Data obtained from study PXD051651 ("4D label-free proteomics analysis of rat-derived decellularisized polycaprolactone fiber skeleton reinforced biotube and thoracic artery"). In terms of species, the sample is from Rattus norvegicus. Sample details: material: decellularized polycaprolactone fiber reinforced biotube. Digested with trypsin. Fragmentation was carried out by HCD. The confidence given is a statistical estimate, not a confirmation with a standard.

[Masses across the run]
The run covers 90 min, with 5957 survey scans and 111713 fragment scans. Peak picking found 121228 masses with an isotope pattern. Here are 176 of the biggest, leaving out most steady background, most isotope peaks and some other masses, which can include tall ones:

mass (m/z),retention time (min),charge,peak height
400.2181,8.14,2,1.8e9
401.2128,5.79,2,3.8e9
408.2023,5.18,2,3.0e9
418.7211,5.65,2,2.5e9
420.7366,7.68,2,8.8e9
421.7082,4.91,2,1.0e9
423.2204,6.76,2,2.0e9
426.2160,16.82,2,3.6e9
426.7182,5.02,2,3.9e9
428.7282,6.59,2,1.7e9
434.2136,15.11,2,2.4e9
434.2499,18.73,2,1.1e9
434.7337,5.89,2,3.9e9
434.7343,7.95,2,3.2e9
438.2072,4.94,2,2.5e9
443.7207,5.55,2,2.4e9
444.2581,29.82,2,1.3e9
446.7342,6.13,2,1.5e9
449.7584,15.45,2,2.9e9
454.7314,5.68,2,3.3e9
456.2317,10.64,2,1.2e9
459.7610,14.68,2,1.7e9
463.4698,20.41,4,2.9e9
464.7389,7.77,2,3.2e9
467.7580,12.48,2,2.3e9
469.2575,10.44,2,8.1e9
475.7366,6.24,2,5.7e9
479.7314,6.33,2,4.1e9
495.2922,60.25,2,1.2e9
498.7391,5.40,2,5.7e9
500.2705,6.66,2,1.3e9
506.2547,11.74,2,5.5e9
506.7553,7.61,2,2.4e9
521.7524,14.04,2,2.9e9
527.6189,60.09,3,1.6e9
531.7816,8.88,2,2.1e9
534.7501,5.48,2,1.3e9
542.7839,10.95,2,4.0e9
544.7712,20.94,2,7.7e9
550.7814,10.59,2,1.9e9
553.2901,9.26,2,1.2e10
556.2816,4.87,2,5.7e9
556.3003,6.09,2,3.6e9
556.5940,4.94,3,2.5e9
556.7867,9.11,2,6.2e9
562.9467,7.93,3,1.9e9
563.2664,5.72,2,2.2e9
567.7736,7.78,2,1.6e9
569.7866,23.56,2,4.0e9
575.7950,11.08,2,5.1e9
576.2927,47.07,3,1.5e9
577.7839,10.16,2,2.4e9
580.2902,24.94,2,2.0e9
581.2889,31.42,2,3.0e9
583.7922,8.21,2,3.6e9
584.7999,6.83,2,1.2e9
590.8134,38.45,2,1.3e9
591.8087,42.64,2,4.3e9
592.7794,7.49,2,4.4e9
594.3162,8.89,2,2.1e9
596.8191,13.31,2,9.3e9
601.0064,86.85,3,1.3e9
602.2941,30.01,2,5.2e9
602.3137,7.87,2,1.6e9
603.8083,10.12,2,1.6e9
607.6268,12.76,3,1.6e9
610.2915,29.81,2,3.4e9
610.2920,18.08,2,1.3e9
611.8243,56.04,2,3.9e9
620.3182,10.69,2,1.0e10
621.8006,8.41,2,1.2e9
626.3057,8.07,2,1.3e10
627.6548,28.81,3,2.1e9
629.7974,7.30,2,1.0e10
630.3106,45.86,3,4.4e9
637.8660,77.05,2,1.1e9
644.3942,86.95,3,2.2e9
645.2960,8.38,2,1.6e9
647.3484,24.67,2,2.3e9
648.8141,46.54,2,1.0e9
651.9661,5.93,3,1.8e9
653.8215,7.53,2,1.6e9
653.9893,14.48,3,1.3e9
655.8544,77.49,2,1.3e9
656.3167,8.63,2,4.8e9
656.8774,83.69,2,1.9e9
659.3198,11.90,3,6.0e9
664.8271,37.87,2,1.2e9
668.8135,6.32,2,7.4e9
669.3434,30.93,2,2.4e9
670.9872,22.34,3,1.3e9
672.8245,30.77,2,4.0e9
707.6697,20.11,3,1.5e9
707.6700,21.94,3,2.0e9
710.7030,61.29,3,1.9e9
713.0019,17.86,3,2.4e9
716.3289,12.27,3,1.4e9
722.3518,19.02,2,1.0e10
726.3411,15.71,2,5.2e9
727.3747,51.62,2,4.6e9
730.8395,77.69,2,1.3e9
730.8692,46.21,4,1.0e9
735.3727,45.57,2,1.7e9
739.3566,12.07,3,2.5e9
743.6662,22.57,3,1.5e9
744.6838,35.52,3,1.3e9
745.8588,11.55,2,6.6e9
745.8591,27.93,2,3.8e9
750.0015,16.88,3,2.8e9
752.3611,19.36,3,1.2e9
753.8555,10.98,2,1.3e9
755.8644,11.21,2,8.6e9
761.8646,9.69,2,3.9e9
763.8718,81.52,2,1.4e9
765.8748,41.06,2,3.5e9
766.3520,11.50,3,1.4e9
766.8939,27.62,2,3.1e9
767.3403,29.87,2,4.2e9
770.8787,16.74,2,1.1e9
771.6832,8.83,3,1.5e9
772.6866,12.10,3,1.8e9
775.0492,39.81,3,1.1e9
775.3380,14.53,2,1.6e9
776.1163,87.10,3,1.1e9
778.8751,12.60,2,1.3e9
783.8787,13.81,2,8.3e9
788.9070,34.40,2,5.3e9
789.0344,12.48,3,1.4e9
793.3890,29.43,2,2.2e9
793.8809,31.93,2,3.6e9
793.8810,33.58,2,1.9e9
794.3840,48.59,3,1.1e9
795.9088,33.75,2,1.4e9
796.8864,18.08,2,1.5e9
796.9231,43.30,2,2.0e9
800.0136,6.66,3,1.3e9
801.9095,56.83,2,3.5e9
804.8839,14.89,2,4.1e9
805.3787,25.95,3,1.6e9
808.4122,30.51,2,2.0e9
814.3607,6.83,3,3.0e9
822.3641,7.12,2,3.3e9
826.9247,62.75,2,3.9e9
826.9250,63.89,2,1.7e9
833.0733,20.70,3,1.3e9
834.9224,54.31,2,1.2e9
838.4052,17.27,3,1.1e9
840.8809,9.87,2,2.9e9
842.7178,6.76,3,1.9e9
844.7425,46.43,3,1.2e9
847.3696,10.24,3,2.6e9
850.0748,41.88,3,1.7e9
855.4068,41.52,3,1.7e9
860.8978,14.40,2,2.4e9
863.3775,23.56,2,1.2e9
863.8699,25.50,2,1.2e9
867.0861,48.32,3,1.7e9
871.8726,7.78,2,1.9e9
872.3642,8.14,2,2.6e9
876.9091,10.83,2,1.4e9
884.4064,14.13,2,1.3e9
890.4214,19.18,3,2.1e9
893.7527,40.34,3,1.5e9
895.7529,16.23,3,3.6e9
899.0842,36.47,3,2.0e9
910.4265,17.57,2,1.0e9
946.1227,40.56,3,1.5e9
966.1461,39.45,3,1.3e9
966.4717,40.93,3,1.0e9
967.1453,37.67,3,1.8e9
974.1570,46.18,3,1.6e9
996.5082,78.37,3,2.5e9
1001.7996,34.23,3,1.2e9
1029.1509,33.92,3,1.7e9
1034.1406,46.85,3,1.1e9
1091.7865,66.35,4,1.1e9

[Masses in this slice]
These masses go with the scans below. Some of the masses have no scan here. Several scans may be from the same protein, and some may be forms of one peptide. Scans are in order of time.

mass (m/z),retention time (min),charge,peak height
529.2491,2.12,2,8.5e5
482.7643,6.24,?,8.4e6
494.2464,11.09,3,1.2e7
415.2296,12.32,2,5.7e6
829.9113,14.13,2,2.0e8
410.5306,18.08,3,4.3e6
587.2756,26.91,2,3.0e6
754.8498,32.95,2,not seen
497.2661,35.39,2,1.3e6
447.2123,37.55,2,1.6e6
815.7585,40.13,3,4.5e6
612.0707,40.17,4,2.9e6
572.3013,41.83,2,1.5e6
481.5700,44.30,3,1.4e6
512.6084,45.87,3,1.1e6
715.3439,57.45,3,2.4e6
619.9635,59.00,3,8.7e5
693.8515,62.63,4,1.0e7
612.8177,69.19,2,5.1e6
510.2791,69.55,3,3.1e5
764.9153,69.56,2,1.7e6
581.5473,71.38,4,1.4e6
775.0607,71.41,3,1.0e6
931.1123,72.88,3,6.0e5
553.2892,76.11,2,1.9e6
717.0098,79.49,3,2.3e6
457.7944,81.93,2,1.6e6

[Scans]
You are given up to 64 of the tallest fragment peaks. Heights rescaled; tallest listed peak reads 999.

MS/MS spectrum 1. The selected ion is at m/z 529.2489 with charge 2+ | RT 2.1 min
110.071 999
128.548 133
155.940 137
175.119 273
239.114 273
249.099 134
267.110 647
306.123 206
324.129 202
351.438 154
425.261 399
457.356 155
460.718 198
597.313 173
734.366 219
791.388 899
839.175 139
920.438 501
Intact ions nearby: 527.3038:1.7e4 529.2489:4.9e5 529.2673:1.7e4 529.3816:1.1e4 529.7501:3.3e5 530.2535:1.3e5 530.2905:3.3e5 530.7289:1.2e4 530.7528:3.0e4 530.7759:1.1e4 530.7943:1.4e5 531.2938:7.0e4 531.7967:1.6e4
Peptide call: HEGHGDLHR
Certainty: 99%
Other possibilities: -
Peak assignments: [(110.071, "H immonium"), (175.119, "y1+"), (239.114, "a2+"), (249.099, "b2-H2O+"), (267.110, "b2+"), (306.123, "b3-H2O+"), (324.129, "b3+"), (425.261, "y3+"), (460.718, "y8++"), (597.313, "y5+"), (734.366, "y6+"), (791.388, "y7+"), (920.438, "y8+")]

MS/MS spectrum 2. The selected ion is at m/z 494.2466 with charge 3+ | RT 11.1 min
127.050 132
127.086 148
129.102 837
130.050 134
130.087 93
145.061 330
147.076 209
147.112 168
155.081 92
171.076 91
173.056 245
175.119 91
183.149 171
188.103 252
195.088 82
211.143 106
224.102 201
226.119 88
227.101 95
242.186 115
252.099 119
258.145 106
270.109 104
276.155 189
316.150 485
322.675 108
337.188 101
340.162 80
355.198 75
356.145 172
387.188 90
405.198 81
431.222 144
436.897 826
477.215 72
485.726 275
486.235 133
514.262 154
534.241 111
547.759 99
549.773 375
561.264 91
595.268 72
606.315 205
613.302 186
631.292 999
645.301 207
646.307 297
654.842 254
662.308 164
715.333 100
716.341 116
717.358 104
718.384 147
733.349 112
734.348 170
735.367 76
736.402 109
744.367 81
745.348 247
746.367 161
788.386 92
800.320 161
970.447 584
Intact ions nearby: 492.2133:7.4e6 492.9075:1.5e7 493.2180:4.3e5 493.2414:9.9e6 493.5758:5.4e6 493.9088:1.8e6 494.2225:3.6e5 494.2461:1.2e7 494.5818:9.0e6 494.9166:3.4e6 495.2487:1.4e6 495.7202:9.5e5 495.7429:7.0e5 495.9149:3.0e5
Peptide call: DGPLKPQNPEEEK
Certainty: 99%
Other possibilities: -
Peak assignments: [(127.086, "int. GP-CO"), (129.102, "y1-H2O+"), (130.087, "y1-NH3+"), (145.061, "a2+"), (147.112, "y1+"), (155.081, "int. GP"), (173.056, "b2+"), (183.149, "int. PL-CO"), (211.143, "int. PL"), (226.119, "int. PQ"), (227.101, "int. PE"), (242.186, "int. LK"), (252.099, "b3-H2O+"), (258.145, "y2-H2O+"), (270.109, "b3+"), (276.155, "y2+"), (316.150, "y5++"), (340.162, "int. PQN"), (356.145, "int. PEE"), (387.188, "y3-H2O+"), (405.198, "y3+"), (436.897, "y11+++"), (477.215, "y8-NH3++"), (485.726, "y8++"), (534.241, "y4+"), (549.773, "y9++"), (606.315, "y10++"), (631.292, "y5+"), (654.842, "y11++"), (718.384, "b7-H2O+"), (736.402, "b7+"), (970.447, "y8+")]

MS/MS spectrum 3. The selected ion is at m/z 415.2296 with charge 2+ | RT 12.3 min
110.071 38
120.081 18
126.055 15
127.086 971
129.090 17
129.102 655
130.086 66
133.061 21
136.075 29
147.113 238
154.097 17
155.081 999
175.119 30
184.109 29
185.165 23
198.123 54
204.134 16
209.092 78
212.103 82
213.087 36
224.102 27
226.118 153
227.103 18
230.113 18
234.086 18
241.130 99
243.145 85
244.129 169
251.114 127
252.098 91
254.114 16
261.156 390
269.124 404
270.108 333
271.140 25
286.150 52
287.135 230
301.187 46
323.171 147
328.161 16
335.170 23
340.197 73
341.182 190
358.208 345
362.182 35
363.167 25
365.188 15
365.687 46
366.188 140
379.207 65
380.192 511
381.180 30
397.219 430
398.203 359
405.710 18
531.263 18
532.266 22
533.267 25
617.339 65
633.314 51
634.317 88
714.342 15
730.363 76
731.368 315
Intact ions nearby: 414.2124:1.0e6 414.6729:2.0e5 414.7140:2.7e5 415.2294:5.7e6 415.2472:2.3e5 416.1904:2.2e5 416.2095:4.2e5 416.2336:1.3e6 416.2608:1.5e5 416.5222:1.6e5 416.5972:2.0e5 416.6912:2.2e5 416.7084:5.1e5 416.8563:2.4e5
Peptide call: KQTNPNK
Certainty: 60%
Other possibilities: -
Peak assignments: [(129.102, "y1-H2O+"), (130.086, "y1-NH3+"), (147.113, "y1+"), (243.145, "y2-H2O+"), (244.129, "y2-NH3+"), (261.156, "y2+"), (340.197, "b3-H2O+"), (341.182, "b3-NH3+"), (358.208, "b3+")]

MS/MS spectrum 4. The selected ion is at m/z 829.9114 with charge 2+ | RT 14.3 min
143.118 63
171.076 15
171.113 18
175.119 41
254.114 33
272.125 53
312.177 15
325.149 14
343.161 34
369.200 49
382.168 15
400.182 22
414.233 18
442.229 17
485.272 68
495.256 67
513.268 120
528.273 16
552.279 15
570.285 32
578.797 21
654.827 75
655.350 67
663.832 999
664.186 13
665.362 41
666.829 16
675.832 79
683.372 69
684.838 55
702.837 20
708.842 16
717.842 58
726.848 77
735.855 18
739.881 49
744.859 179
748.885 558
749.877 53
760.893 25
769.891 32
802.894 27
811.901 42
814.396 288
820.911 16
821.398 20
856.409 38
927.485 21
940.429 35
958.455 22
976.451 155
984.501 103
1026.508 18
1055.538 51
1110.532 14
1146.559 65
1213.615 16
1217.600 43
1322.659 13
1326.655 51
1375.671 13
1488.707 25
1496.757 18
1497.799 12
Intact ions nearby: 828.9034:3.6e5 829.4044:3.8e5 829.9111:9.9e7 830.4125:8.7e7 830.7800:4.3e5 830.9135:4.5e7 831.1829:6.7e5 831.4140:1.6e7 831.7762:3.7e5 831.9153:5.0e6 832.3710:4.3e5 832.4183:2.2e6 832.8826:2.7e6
Peptide call: SVPTGAGTRRDEC(+57.02)PR
Certainty: 25%
Other possibilities: -
Peak assignments: [(175.119, "y1+"), (414.233, "a5+"), (442.229, "b5+"), (485.272, "a6+"), (495.256, "b6-H2O+"), (513.268, "b6+"), (552.279, "b7-H2O+"), (570.285, "b7+"), (820.911, "parent-H2O++"), (821.398, "parent-NH3++"), (1146.559, "y9+"), (1217.600, "y10+"), (1375.671, "y12+")]

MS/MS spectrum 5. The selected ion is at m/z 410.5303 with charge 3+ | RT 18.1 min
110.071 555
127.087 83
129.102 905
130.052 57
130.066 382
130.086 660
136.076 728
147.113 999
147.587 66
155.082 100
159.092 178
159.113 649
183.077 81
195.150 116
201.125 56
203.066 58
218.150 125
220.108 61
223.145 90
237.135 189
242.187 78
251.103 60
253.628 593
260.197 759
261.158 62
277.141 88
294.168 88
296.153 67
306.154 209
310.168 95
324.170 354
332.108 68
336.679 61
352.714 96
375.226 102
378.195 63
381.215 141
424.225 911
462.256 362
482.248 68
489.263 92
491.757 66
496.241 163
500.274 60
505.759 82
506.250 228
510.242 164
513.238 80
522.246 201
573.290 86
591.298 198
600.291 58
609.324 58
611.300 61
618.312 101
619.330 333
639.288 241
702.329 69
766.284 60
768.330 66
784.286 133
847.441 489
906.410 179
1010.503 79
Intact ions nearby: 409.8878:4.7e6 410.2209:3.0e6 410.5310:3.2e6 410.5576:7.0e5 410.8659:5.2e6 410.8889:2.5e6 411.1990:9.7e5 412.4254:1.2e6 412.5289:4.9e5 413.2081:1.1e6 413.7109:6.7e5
Peptide call: SVHWEESDIK
Certainty: 99%
Other possibilities: -
Peak assignments: [(110.071, "H immonium"), (129.102, "y1-H2O+"), (130.086, "y1-NH3+"), (147.113, "y1+"), (159.092, "W immonium"), (159.113, "a2+"), (203.066, "int. SD"), (237.135, "int. VH"), (242.187, "y2-H2O+"), (260.197, "y2+"), (296.153, "y5++"), (306.154, "b3-H2O+"), (324.170, "b3+"), (332.108, "int. ESD"), (375.226, "y3+"), (462.256, "y4+"), (482.248, "a4+"), (510.242, "b4+"), (513.238, "y8-H2O++"), (522.246, "y8++"), (573.290, "y5-H2O+"), (591.298, "y5+"), (639.288, "b5+"), (702.329, "y6-H2O+"), (768.330, "b6+")]

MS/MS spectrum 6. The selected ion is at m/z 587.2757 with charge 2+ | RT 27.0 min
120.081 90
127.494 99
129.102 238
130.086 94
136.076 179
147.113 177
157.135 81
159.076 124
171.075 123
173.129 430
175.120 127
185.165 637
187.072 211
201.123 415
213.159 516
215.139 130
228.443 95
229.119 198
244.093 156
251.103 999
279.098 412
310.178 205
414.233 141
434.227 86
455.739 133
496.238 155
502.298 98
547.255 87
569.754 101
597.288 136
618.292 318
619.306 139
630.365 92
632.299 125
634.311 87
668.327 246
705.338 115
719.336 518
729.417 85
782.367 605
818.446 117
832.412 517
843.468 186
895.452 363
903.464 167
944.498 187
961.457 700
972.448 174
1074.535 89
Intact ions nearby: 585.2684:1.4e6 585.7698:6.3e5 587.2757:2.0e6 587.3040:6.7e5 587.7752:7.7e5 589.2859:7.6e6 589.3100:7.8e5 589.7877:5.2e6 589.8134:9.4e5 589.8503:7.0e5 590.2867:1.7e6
Peptide call: DYLNATGEYK
Certainty: 99%
Other possibilities: -
Peak assignments: [(129.102, "y1-H2O+"), (130.086, "y1-NH3+"), (136.076, "Y immonium"), (147.113, "y1+"), (251.103, "a2+"), (279.098, "b2+"), (310.178, "y2+"), (496.238, "y4+"), (597.288, "y5+"), (668.327, "y6+"), (782.367, "y7+"), (895.452, "y8+")]

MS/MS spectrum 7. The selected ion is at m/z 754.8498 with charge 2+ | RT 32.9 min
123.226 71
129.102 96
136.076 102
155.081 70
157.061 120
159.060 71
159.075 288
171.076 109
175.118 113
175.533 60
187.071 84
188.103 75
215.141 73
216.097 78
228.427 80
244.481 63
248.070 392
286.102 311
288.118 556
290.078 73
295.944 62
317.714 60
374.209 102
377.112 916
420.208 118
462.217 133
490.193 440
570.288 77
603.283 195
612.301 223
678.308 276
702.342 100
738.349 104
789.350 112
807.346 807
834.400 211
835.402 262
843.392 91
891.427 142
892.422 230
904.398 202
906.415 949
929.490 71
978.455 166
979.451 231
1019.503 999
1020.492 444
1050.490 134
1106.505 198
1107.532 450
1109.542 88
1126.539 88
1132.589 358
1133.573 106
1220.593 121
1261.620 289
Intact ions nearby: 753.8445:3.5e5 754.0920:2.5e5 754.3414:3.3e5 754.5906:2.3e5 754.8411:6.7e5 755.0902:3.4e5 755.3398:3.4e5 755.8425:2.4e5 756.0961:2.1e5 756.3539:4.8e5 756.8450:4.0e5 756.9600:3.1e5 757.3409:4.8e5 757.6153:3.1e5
Peptide call: SC(+57.02)EILVETDASER
Certainty: 99%
Other possibilities: -
Peak assignments: [(159.075, "int. AS"), (175.118, "y1+"), (187.071, "int. DA"), (248.070, "b2+"), (288.118, "int. TDA"), (290.078, "int. C(+57.02)E"), (377.112, "b3+"), (490.193, "b4+"), (603.283, "b5+"), (678.308, "y6+"), (702.342, "b6+"), (789.350, "y7-H2O+"), (807.346, "y7+"), (906.415, "y8+"), (1019.503, "y9+"), (1132.589, "y10+"), (1261.620, "y11+")]

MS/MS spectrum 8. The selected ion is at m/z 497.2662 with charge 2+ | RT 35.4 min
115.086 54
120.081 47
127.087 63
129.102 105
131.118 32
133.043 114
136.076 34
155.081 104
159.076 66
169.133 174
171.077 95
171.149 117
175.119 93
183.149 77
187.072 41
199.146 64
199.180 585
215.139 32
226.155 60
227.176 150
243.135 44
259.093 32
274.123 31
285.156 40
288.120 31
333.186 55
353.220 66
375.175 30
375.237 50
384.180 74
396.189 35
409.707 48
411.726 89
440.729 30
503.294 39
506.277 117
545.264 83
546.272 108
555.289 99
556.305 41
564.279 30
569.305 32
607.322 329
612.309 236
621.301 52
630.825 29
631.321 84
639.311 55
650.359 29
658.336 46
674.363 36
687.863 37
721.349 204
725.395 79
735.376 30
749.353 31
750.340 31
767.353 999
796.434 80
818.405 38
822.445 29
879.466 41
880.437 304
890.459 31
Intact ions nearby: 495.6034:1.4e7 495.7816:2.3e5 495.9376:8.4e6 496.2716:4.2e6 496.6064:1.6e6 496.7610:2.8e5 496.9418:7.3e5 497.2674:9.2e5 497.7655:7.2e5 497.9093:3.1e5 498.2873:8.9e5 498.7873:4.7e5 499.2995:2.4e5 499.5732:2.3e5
Peptide call: ILC(+57.02)TMSIR
Certainty: 99%
Other possibilities: -
Peak assignments: [(133.043, "C(cam) immonium"), (175.119, "y1+"), (199.180, "a2+"), (227.176, "b2+"), (274.123, "int. LC(+57.02)"), (375.175, "y6-H2O++"), (375.237, "y3+"), (384.180, "y6++"), (506.277, "y4+"), (607.322, "y5+"), (767.353, "y6+"), (880.437, "y7+")]

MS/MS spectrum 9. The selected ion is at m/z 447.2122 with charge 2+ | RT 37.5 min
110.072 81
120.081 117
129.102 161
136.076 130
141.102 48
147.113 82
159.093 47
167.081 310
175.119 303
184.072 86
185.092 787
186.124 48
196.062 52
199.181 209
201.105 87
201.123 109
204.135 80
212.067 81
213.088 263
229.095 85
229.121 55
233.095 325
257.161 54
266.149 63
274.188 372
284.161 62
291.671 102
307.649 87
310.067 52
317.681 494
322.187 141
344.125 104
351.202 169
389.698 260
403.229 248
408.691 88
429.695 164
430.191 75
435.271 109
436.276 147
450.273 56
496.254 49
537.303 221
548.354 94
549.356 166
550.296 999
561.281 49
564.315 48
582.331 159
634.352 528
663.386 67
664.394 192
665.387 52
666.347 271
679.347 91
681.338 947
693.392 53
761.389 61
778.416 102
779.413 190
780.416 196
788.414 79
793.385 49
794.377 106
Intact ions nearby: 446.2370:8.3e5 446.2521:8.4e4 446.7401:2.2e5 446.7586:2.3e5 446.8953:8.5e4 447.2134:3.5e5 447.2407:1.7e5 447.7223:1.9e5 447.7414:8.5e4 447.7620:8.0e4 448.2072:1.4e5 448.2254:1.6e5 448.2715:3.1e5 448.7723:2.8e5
Peptide call: DPMFEVR
Certainty: 99%
Other possibilities: -
Peak assignments: [(120.081, "F immonium"), (175.119, "y1+"), (185.092, "a2+"), (213.088, "b2+"), (257.161, "y2-NH3+"), (274.188, "y2+"), (344.125, "b3+"), (389.698, "y6++"), (403.229, "y3+"), (550.296, "y4+"), (681.338, "y5+")]

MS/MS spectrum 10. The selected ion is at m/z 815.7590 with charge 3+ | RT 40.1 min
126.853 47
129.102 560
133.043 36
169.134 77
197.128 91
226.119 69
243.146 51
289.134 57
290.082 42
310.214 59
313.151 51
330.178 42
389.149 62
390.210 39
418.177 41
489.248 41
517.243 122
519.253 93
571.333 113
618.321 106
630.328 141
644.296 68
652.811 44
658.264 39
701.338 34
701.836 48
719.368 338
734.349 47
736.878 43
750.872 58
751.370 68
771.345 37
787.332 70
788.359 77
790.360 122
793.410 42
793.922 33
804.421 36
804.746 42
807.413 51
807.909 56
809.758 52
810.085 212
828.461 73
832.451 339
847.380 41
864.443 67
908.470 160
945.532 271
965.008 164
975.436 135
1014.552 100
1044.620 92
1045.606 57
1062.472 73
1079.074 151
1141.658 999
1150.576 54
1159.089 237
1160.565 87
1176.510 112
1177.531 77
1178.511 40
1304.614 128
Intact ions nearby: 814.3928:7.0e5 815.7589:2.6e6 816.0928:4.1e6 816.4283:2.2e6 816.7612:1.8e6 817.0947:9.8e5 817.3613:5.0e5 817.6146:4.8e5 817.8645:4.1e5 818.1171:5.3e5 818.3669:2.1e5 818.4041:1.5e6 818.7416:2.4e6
Peptide call: KC(+57.02)EVLC(+57.02)GQSNKPVILTVEQSR
Certainty: 99%
Other possibilities: -
Peak assignments: [(133.043, "C(cam) immonium"), (169.134, "int. PV-CO"), (197.128, "int. PV"), (243.146, "int. NK"), (289.134, "b2+"), (290.082, "int. C(+57.02)E"), (310.214, "int. PVI"), (330.178, "int. SNK"), (389.149, "int. C(+57.02)EV"), (390.210, "y3+"), (418.177, "b3+"), (489.248, "a4+"), (517.243, "b4+"), (519.253, "y4+"), (571.333, "y10++"), (618.321, "y5+"), (630.328, "b5+"), (644.296, "b11-NH3++"), (652.811, "b11++"), (701.338, "b12++"), (701.836, "b12++ isotope"), (719.368, "y6+"), (750.872, "b13++"), (751.370, "b13++ isotope"), (790.360, "b6+"), (807.413, "b14++"), (807.909, "b14++ isotope"), (809.758, "parent-H2O+++"), (810.085, "parent-NH3+++"), (828.461, "y15++"), (832.451, "y7+"), (847.380, "b7+"), (908.470, "y16++"), (945.532, "y8+"), (965.008, "y17++"), (975.436, "b8+"), (1014.552, "y18++"), (1044.620, "y9+"), (1062.472, "b9+"), (1079.074, "y19++"), (1141.658, "y10+"), (1150.576, "y20-NH3++"), (1159.089, "y20++"), (1176.510, "b10+"), (1304.614, "b11+")]

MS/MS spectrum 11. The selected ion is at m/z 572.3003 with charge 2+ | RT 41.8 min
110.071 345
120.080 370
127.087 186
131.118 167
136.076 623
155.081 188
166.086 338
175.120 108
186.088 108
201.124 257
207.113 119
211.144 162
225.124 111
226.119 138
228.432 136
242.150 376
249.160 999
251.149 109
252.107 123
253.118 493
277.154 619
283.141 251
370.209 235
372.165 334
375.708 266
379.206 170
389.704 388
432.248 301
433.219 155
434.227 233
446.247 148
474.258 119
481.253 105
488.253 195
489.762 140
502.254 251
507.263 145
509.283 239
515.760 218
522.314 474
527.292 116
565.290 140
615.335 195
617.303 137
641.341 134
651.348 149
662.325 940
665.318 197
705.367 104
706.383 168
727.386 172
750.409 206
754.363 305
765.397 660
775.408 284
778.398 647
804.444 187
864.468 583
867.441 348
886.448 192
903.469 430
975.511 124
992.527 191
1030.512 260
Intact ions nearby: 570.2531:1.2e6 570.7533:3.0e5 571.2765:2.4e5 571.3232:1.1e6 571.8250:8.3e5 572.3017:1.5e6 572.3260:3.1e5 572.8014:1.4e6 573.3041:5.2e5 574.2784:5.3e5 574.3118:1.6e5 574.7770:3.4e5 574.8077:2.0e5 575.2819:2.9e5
Peptide call: IYLHNHLSF
Certainty: 99%
Other possibilities: -
Peak assignments: [(110.071, "H immonium"), (120.080, "F immonium"), (136.076, "Y immonium"), (166.086, "y1+"), (201.124, "int. LS"), (249.160, "a2+"), (251.149, "int. LH"), (252.107, "int. HN"), (253.118, "y2+"), (277.154, "b2+"), (389.704, "b6++"), (434.227, "y7++"), (446.247, "b7++"), (481.253, "b8-NH3++"), (489.762, "b8++"), (502.254, "int. LHNH"), (509.283, "b4-H2O+"), (515.760, "y8++"), (527.292, "b4+"), (617.303, "y5+"), (641.341, "b5+"), (750.409, "a6+"), (754.363, "y6+"), (778.398, "b6+"), (867.441, "y7+"), (1030.512, "y8+")]

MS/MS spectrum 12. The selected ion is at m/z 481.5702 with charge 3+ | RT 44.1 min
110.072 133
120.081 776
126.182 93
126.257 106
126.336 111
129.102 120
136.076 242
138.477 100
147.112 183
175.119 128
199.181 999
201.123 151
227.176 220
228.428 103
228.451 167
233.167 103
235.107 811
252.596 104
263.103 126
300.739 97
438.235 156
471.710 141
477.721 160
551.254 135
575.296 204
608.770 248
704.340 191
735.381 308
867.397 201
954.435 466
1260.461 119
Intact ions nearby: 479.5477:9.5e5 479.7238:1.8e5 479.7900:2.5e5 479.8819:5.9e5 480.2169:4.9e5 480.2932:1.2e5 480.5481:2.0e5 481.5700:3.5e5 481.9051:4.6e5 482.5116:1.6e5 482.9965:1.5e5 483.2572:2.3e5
Peptide call: LLDFSYEHYQK
Certainty: 99%
Other possibilities: -
Peak assignments: [(110.072, "H immonium"), (120.081, "F immonium"), (129.102, "y1-H2O+"), (136.076, "Y immonium"), (147.112, "y1+"), (199.181, "a2+"), (227.176, "b2+"), (235.107, "int. FS"), (263.103, "int. DF"), (438.235, "y3+"), (477.721, "y7++"), (551.254, "y8++"), (575.296, "y4+"), (608.770, "y9++"), (704.340, "y5+"), (867.397, "y6+"), (954.435, "y7+")]

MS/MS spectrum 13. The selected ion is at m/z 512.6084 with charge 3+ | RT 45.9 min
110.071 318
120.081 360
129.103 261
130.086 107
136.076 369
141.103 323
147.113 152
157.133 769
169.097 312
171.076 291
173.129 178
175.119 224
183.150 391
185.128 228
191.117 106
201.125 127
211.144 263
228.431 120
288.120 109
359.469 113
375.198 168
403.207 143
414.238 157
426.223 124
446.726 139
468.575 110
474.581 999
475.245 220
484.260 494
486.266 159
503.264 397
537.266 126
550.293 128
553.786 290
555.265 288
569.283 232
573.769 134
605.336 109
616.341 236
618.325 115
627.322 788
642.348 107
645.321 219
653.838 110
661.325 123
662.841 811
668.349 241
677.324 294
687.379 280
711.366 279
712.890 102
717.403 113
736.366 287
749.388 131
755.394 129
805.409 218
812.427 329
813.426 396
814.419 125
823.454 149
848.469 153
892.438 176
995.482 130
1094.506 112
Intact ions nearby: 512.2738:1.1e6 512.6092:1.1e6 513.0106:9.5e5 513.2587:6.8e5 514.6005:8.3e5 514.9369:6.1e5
Peptide call: LPAFTLSHLENHR isolated at M+1
Certainty: 99%
Other possibilities: -
Peak assignments: [(110.071, "H immonium"), (120.081, "F immonium"), (175.119, "y1+"), (183.150, "a2+"), (211.144, "b2+"), (403.207, "y6++"), (426.223, "y3+"), (446.726, "y7++"), (474.581, "y12+++"), (503.264, "y8++"), (553.786, "y9++"), (555.265, "y4+"), (618.325, "y10-H2O++"), (627.322, "y10++"), (653.838, "y11-H2O++"), (662.841, "y11++"), (668.349, "y5+"), (711.366, "y12++"), (805.409, "y6+"), (892.438, "y7+")]

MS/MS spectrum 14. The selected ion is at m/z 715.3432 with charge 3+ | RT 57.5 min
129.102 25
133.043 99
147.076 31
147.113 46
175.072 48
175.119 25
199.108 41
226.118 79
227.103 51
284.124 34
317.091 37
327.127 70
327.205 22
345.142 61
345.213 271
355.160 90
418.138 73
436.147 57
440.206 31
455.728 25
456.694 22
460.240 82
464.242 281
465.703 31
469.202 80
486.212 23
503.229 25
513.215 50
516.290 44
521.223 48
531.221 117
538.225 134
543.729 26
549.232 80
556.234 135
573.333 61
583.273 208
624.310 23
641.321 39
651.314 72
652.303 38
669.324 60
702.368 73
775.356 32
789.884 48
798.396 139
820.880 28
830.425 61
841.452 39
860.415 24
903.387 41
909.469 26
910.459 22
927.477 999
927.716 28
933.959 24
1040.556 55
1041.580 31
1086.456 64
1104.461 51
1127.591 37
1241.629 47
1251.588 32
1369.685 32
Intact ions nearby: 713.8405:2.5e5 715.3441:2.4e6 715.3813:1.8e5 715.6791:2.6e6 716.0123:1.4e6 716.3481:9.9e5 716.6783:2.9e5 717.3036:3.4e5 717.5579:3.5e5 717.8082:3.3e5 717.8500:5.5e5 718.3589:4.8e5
Peptide call: SSC(+57.02)TLPEGANSLPQEIDPTK
Certainty: 99%
Other possibilities: -
Peak assignments: [(129.102, "y1-H2O+"), (133.043, "C(cam) immonium"), (147.076, "a2+"), (147.113, "y1+"), (175.072, "b2+"), (199.108, "int. PT"), (226.118, "int. PQ"), (227.103, "int. PE"), (284.124, "int. PEG"), (317.091, "b3-H2O+"), (327.205, "y3-H2O+"), (345.213, "y3+"), (355.160, "int. PQE"), (418.138, "b4-H2O+"), (436.147, "b4+"), (455.728, "y8-NH3++"), (460.240, "y4+"), (464.242, "y8++"), (469.202, "int. PEGAN"), (531.221, "b5-H2O+"), (549.232, "b5+"), (556.234, "int. PEGANS"), (583.273, "int. PQEID"), (702.368, "y6+"), (789.884, "y15-NH3++"), (798.396, "y15++"), (830.425, "y7+"), (903.387, "b9+"), (909.469, "y8-H2O+"), (910.459, "y8-NH3+"), (927.477, "y8+"), (1040.556, "y9+"), (1086.456, "b11-H2O+"), (1104.461, "b11+"), (1127.591, "y10+"), (1241.629, "y11+"), (1369.685, "y13+")]

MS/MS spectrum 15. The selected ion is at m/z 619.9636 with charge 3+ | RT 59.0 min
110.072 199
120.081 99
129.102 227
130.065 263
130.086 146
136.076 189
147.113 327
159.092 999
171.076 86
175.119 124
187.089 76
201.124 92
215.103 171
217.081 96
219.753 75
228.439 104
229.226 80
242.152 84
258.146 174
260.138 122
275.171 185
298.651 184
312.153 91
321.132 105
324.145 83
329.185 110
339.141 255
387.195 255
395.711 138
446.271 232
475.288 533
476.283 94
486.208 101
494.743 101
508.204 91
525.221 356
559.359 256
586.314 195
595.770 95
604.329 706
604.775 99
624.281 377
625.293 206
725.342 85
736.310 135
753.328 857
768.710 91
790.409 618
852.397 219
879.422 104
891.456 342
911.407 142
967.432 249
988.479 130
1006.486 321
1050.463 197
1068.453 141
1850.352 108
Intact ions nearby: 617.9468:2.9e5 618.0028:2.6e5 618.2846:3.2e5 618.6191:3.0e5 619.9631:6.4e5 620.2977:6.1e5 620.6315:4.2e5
Peptide call: NSHWVEVDTWESLQK
Certainty: 99%
Other possibilities: -
Peak assignments: [(110.072, "H immonium"), (129.102, "y1-H2O+"), (130.086, "y1-NH3+"), (147.113, "y1+"), (159.092, "W immonium"), (201.124, "int. SL"), (215.103, "int. VD"), (217.081, "int. DT"), (242.152, "int. LQ"), (258.146, "y2-NH3+"), (275.171, "y2+"), (321.132, "b3-H2O+"), (324.145, "int. HW"), (339.141, "b3+"), (387.195, "y6-NH3++"), (395.711, "y6++"), (475.288, "y4+"), (494.743, "y8-H2O++"), (525.221, "b4+"), (586.314, "y5-H2O+"), (604.329, "y5+"), (624.281, "b5+"), (736.310, "b6-NH3+"), (753.328, "b6+"), (790.409, "y6+"), (852.397, "b7+"), (891.456, "y7+"), (967.432, "b8+"), (988.479, "y8-H2O+"), (1006.486, "y8+"), (1050.463, "b9-H2O+")]

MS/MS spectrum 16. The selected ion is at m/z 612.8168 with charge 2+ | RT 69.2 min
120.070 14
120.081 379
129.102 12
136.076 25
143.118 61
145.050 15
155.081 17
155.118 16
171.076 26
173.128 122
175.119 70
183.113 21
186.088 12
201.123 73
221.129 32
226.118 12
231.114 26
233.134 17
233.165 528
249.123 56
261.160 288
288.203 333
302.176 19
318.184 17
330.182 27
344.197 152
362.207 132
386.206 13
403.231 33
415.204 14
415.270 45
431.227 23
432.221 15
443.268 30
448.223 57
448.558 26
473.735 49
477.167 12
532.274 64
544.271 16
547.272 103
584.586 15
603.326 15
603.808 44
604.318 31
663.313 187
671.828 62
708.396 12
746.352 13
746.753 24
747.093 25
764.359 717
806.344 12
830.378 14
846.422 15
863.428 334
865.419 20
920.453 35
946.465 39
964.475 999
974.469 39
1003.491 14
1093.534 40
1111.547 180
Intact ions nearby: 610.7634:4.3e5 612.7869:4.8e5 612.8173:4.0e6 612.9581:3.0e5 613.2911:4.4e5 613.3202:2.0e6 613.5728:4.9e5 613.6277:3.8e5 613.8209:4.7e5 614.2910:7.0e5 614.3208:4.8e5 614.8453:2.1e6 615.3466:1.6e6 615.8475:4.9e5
Peptide call: IFTVTMEDLR
Certainty: 99%
Other possibilities: -
Peak assignments: [(120.081, "F immonium"), (173.128, "int. TV-CO"), (175.119, "y1+"), (183.113, "int. TV-H2O"), (201.123, "int. TV"), (221.129, "int. FT-CO"), (231.114, "int. FT-H2O"), (233.165, "a2+"), (249.123, "int. FT"), (261.160, "b2+"), (288.203, "y2+"), (344.197, "b3-H2O+"), (362.207, "b3+"), (386.206, "y3-NH3+"), (403.231, "y3+"), (432.221, "y7++"), (443.268, "b4-H2O+"), (473.735, "y8-H2O++"), (477.167, "int. TMED"), (532.274, "y4+"), (547.272, "y9-H2O++"), (603.808, "parent-H2O++"), (663.313, "y5+"), (746.352, "y6-H2O+"), (764.359, "y6+"), (863.428, "y7+"), (946.465, "y8-H2O+"), (964.475, "y8+"), (1093.534, "y9-H2O+"), (1111.547, "y9+")]

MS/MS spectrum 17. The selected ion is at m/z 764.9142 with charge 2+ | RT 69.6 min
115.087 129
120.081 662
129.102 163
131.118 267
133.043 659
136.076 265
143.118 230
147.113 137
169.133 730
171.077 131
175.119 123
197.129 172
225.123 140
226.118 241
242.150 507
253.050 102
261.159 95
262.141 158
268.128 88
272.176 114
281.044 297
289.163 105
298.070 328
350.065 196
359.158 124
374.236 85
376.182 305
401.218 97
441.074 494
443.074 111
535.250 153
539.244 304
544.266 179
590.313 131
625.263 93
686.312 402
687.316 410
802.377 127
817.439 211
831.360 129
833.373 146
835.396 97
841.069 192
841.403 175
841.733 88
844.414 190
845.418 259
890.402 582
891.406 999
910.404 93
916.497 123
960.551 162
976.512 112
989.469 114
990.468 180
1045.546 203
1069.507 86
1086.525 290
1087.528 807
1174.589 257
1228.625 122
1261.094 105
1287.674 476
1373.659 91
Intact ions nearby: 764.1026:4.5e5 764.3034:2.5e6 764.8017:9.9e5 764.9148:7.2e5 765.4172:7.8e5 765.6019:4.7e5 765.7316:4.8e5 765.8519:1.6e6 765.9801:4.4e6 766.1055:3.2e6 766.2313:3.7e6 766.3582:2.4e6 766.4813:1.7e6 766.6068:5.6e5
Peptide call: LQLEEVNITDLNK
Certainty: 99%
Other possibilities: -
Peak assignments: [(129.102, "y1-H2O+"), (147.113, "y1+"), (225.123, "b2-NH3+"), (242.150, "b2+"), (261.159, "y2+"), (374.236, "y3+"), (590.313, "y5+"), (817.439, "y7+"), (916.497, "y8+"), (1045.546, "y9+"), (1174.589, "y10+"), (1287.674, "y11+")]

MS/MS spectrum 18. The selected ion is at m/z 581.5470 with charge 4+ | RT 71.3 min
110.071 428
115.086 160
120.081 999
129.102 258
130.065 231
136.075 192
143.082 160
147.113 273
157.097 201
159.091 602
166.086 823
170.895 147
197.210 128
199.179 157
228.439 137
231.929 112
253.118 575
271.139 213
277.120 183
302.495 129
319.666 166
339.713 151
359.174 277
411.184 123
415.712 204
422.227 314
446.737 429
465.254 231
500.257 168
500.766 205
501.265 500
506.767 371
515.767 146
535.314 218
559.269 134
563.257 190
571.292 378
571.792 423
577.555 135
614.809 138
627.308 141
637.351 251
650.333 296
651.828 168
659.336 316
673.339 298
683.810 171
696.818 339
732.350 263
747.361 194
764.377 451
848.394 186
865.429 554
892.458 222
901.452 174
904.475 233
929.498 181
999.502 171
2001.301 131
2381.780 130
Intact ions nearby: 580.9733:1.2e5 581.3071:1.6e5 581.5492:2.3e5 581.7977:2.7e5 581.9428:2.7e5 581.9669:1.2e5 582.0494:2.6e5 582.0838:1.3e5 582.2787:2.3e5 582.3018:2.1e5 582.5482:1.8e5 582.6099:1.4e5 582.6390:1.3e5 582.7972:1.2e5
Peptide call: HQSNIHLVTEWITNDISSTK
Certainty: 99%
Other possibilities: -
Peak assignments: [(110.071, "H immonium"), (129.102, "y1-H2O+"), (147.113, "y1+"), (159.091, "W immonium"), (359.174, "b6++"), (415.712, "b7++"), (422.227, "y4+"), (465.254, "b8++"), (506.767, "b9-H2O++"), (515.767, "b9++"), (535.314, "y5+"), (563.257, "b5-NH3+"), (571.292, "b10-H2O++"), (571.792, "b10-NH3++"), (650.333, "y6+"), (673.339, "b11++"), (747.361, "y7-NH3+"), (764.377, "y7+"), (848.394, "y8-NH3+"), (865.429, "y8+"), (929.498, "b8+")]

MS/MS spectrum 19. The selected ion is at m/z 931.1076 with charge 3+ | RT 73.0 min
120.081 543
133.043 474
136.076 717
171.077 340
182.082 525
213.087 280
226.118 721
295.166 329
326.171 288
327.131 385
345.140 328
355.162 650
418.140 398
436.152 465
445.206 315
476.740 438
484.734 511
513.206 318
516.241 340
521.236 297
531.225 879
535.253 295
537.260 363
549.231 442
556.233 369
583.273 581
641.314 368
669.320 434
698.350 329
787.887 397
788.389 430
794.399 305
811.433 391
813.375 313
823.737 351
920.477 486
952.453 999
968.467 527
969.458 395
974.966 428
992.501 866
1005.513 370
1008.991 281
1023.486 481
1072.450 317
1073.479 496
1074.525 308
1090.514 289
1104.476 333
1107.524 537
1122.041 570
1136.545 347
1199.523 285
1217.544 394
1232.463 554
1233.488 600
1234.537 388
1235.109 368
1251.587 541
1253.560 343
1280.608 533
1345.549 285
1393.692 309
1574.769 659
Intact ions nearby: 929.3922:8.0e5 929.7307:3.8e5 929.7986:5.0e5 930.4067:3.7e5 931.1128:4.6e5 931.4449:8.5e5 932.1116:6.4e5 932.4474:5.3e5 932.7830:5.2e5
Against scan 14, the neutral mass is about 647.29 Da heavier. Recurring here: that scan's b4+, b5+ and b11+. Moved by the same mass, divided by the ion's charge: scan 14's y1+ to 794.399 (y6+ here), y3+ to 992.501 (y8+ here), y4+ to 1107.524 (y9+ here), y8+ to 1574.769 (y13+ here), y8++ to 787.887 (y13++ here).
Peptide call: SSC(+57.02)TLPEGANSLPQEIDPTKENQLY
Certainty: 90%
Other possibilities: -
Peak assignments: [(133.043, "C(cam) immonium"), (136.076, "Y immonium"), (182.082, "y1+"), (295.166, "y2+"), (326.171, "int. IDP"), (355.162, "int. PQE"), (418.140, "b4-H2O+"), (436.152, "b4+"), (521.236, "a5+"), (531.225, "b5-H2O+"), (537.260, "y4+"), (549.231, "b5+"), (556.233, "int. PEGANS"), (583.273, "int. PQEID"), (787.887, "y13++"), (788.389, "y13++ isotope"), (794.399, "y6+"), (992.501, "y8+"), (1008.991, "y18++"), (1090.514, "y9-NH3+"), (1104.476, "b11+"), (1107.524, "y9+"), (1122.041, "y20++"), (1199.523, "b12-H2O+"), (1217.544, "b12+"), (1574.769, "y13+")]

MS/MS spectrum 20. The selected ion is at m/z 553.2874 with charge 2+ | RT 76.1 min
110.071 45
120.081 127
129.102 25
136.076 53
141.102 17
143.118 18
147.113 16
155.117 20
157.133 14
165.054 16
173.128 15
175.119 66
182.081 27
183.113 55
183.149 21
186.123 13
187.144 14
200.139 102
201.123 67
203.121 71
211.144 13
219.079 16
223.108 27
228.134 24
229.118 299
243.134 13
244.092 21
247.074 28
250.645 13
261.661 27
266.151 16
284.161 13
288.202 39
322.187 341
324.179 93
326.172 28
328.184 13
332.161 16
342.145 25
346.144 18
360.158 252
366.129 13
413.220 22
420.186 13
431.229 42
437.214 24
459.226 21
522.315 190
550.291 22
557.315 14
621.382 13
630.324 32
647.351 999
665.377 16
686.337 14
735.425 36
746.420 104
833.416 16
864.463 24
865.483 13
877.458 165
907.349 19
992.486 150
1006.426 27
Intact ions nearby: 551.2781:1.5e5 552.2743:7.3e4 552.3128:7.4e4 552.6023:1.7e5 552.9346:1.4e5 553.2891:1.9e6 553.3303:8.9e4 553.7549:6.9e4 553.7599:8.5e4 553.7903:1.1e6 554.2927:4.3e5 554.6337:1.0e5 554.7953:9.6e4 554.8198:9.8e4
Peptide call: IDMVPIDFR
Certainty: 99%
Other possibilities: -
Peak assignments: [(120.081, "F immonium"), (175.119, "y1+"), (183.149, "int. PI-CO"), (201.123, "a2+"), (211.144, "int. PI"), (219.079, "int. DM-CO"), (229.118, "b2+"), (247.074, "int. DM"), (322.187, "y2+"), (324.179, "y5++"), (326.172, "int. PID"), (332.161, "a3+"), (342.145, "b3-H2O+"), (346.144, "int. DMV"), (360.158, "b3+"), (420.186, "y3-NH3+"), (431.229, "a4+"), (437.214, "y3+"), (459.226, "b4+"), (630.324, "y5-NH3+"), (647.351, "y5+"), (746.420, "y6+"), (877.458, "y7+"), (992.486, "y8+")]

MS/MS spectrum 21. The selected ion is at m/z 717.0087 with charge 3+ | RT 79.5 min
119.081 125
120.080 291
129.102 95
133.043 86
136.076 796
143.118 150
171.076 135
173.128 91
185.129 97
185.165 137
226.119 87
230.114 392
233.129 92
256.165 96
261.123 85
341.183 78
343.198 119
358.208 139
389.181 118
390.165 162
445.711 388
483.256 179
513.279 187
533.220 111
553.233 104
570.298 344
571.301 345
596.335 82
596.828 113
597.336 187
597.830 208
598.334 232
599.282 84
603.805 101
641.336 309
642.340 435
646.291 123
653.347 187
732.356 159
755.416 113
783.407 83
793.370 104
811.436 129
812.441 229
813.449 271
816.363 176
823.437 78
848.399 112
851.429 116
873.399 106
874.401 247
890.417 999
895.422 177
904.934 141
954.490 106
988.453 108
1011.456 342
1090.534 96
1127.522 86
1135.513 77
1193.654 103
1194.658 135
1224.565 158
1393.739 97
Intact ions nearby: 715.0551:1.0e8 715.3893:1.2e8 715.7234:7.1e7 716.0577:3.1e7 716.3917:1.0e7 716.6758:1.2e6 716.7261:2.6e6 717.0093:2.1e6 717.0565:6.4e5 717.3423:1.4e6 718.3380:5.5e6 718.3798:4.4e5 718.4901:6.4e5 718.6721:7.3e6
Peptide call: TQLPYEYYSLPFC(+57.02)QPNK isolated at M+1
Certainty: 99%
Other possibilities: -
Peak assignments: [(120.080, "F immonium"), (129.102, "y1-H2O+"), (133.043, "C(cam) immonium"), (136.076, "Y immonium"), (230.114, "b2+"), (341.183, "y3-NH3+"), (343.198, "b3+"), (358.208, "y3+"), (390.165, "int. PYE"), (445.711, "y7++"), (533.220, "int. PFC(+57.02)Q"), (553.233, "int. PYEY"), (646.291, "y5+"), (732.356, "b6+"), (793.370, "y6+"), (873.399, "y7-NH3+"), (874.401, "y7-NH3+ isotope"), (890.417, "y7+"), (895.422, "b7+"), (1090.534, "y9+")]

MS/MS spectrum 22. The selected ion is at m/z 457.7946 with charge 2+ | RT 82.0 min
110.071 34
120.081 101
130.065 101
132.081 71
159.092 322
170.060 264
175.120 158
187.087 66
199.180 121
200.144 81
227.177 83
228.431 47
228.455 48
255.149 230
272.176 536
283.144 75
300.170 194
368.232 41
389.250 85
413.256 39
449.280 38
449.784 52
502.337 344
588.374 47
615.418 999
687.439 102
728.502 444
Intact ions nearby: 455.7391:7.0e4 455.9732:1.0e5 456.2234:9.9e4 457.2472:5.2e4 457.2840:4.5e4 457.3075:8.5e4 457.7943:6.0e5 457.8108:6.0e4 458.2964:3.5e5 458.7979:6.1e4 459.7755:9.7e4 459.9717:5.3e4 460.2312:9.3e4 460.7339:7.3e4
Peptide call: WILTLLR
Certainty: 95%
Other possibilities: -
Peak assignments: [(159.092, "W immonium"), (175.120, "y1+"), (199.180, "int. IL-CO"), (227.177, "int. IL"), (272.176, "a2+"), (300.170, "b2+"), (413.256, "b3+"), (449.280, "parent-NH3++"), (502.337, "y4+"), (615.418, "y5+"), (728.502, "y6+")]

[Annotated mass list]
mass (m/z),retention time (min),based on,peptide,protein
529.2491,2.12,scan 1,HEGHGDLHR,Slc39a7
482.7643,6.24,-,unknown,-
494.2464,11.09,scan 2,DGPLKPQNPEEEK,Slc39a7
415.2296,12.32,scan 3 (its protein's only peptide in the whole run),KQTNPNK (uncertain),"Zfp821, if the peptide is right (rests on one peptide)"
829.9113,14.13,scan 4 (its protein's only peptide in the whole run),SVPTGAGTRRDEC(+57.02)PR (only a guess),"Slc12a8, if the peptide is right (rests on one peptide)"
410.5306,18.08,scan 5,SVHWEESDIK,Tm9sf4
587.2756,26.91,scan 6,DYLNATGEYK,Nmnat1
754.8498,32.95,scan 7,SC(+57.02)EILVETDASER,Cd300le
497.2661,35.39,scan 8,ILC(+57.02)TMSIR,Tmco1
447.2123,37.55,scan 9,DPMFEVR,Cd300le
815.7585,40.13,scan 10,KC(+57.02)EVLC(+57.02)GQSNKPVILTVEQSR,Tm9sf4
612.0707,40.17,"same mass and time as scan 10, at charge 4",KC(+57.02)EVLC(+57.02)GQSNKPVILTVEQSR,Tm9sf4
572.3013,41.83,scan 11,IYLHNHLSF,Tm9sf4
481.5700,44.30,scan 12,LLDFSYEHYQK,Ncln
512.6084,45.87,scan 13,LPAFTLSHLENHR isolated at M+1,Ncln
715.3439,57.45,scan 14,SSC(+57.02)TLPEGANSLPQEIDPTK,Tm9sf4
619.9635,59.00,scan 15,NSHWVEVDTWESLQK,Nmnat1
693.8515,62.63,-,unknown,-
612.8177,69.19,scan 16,IFTVTMEDLR,Cd300le
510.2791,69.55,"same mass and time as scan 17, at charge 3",LQLEEVNITDLNK,Il1rn
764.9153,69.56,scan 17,LQLEEVNITDLNK,Il1rn
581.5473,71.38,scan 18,HQSNIHLVTEWITNDISSTK,Nmnat1
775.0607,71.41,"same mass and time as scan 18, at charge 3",HQSNIHLVTEWITNDISSTK,Nmnat1
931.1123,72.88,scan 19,SSC(+57.02)TLPEGANSLPQEIDPTKENQLY,Tm9sf4
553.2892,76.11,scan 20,IDMVPIDFR,Il1rn
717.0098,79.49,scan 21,TQLPYEYYSLPFC(+57.02)QPNK isolated at M+1,Tm9sf4
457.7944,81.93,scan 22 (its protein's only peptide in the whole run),WILTLLR,RCG57281 (A6JPD6) (rests on one peptide)

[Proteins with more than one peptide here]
- Scans 1 and 2: 2 peptides of Zinc transporter SLC39A7 (Slc39a7, Q6MGB4). These scans cover residues 28-36 and 297-309 of its 468 residues.
- Scans 5, 10, 11, 14, 19 and 21: 6 peptides of Transmembrane 9 superfamily member 4 (Tm9sf4, Q4KLL4). These scans cover residues 52-68, 99-119, 178-186, 226-250 and 254-263 of its 643 residues.
- Scans 6, 15 and 18: 3 peptides of Nicotinamide-nucleotide adenylyltransferase (Nmnat1, A0A8I6ANE3). These scans cover residues 91-100, 134-148 and 265-284 of its 343 residues.
- Scans 7, 9 and 16: 3 peptides of Cd300 molecule-like family member E (Cd300le, F1M9Z5). These scans cover residues 61-73, 90-99 and 116-122 of its 242 residues.
- Scans 12 and 13: 2 peptides of BOS complex subunit NCLN (Ncln, Q5XIA1). These scans cover residues 89-99 and 380-392 of its 563 residues.
- Scans 17 and 20: 2 peptides of Interleukin-1 receptor antagonist protein (Il1rn, P25086). These scans cover residues 72-80 and 104-116 of its 178 residues.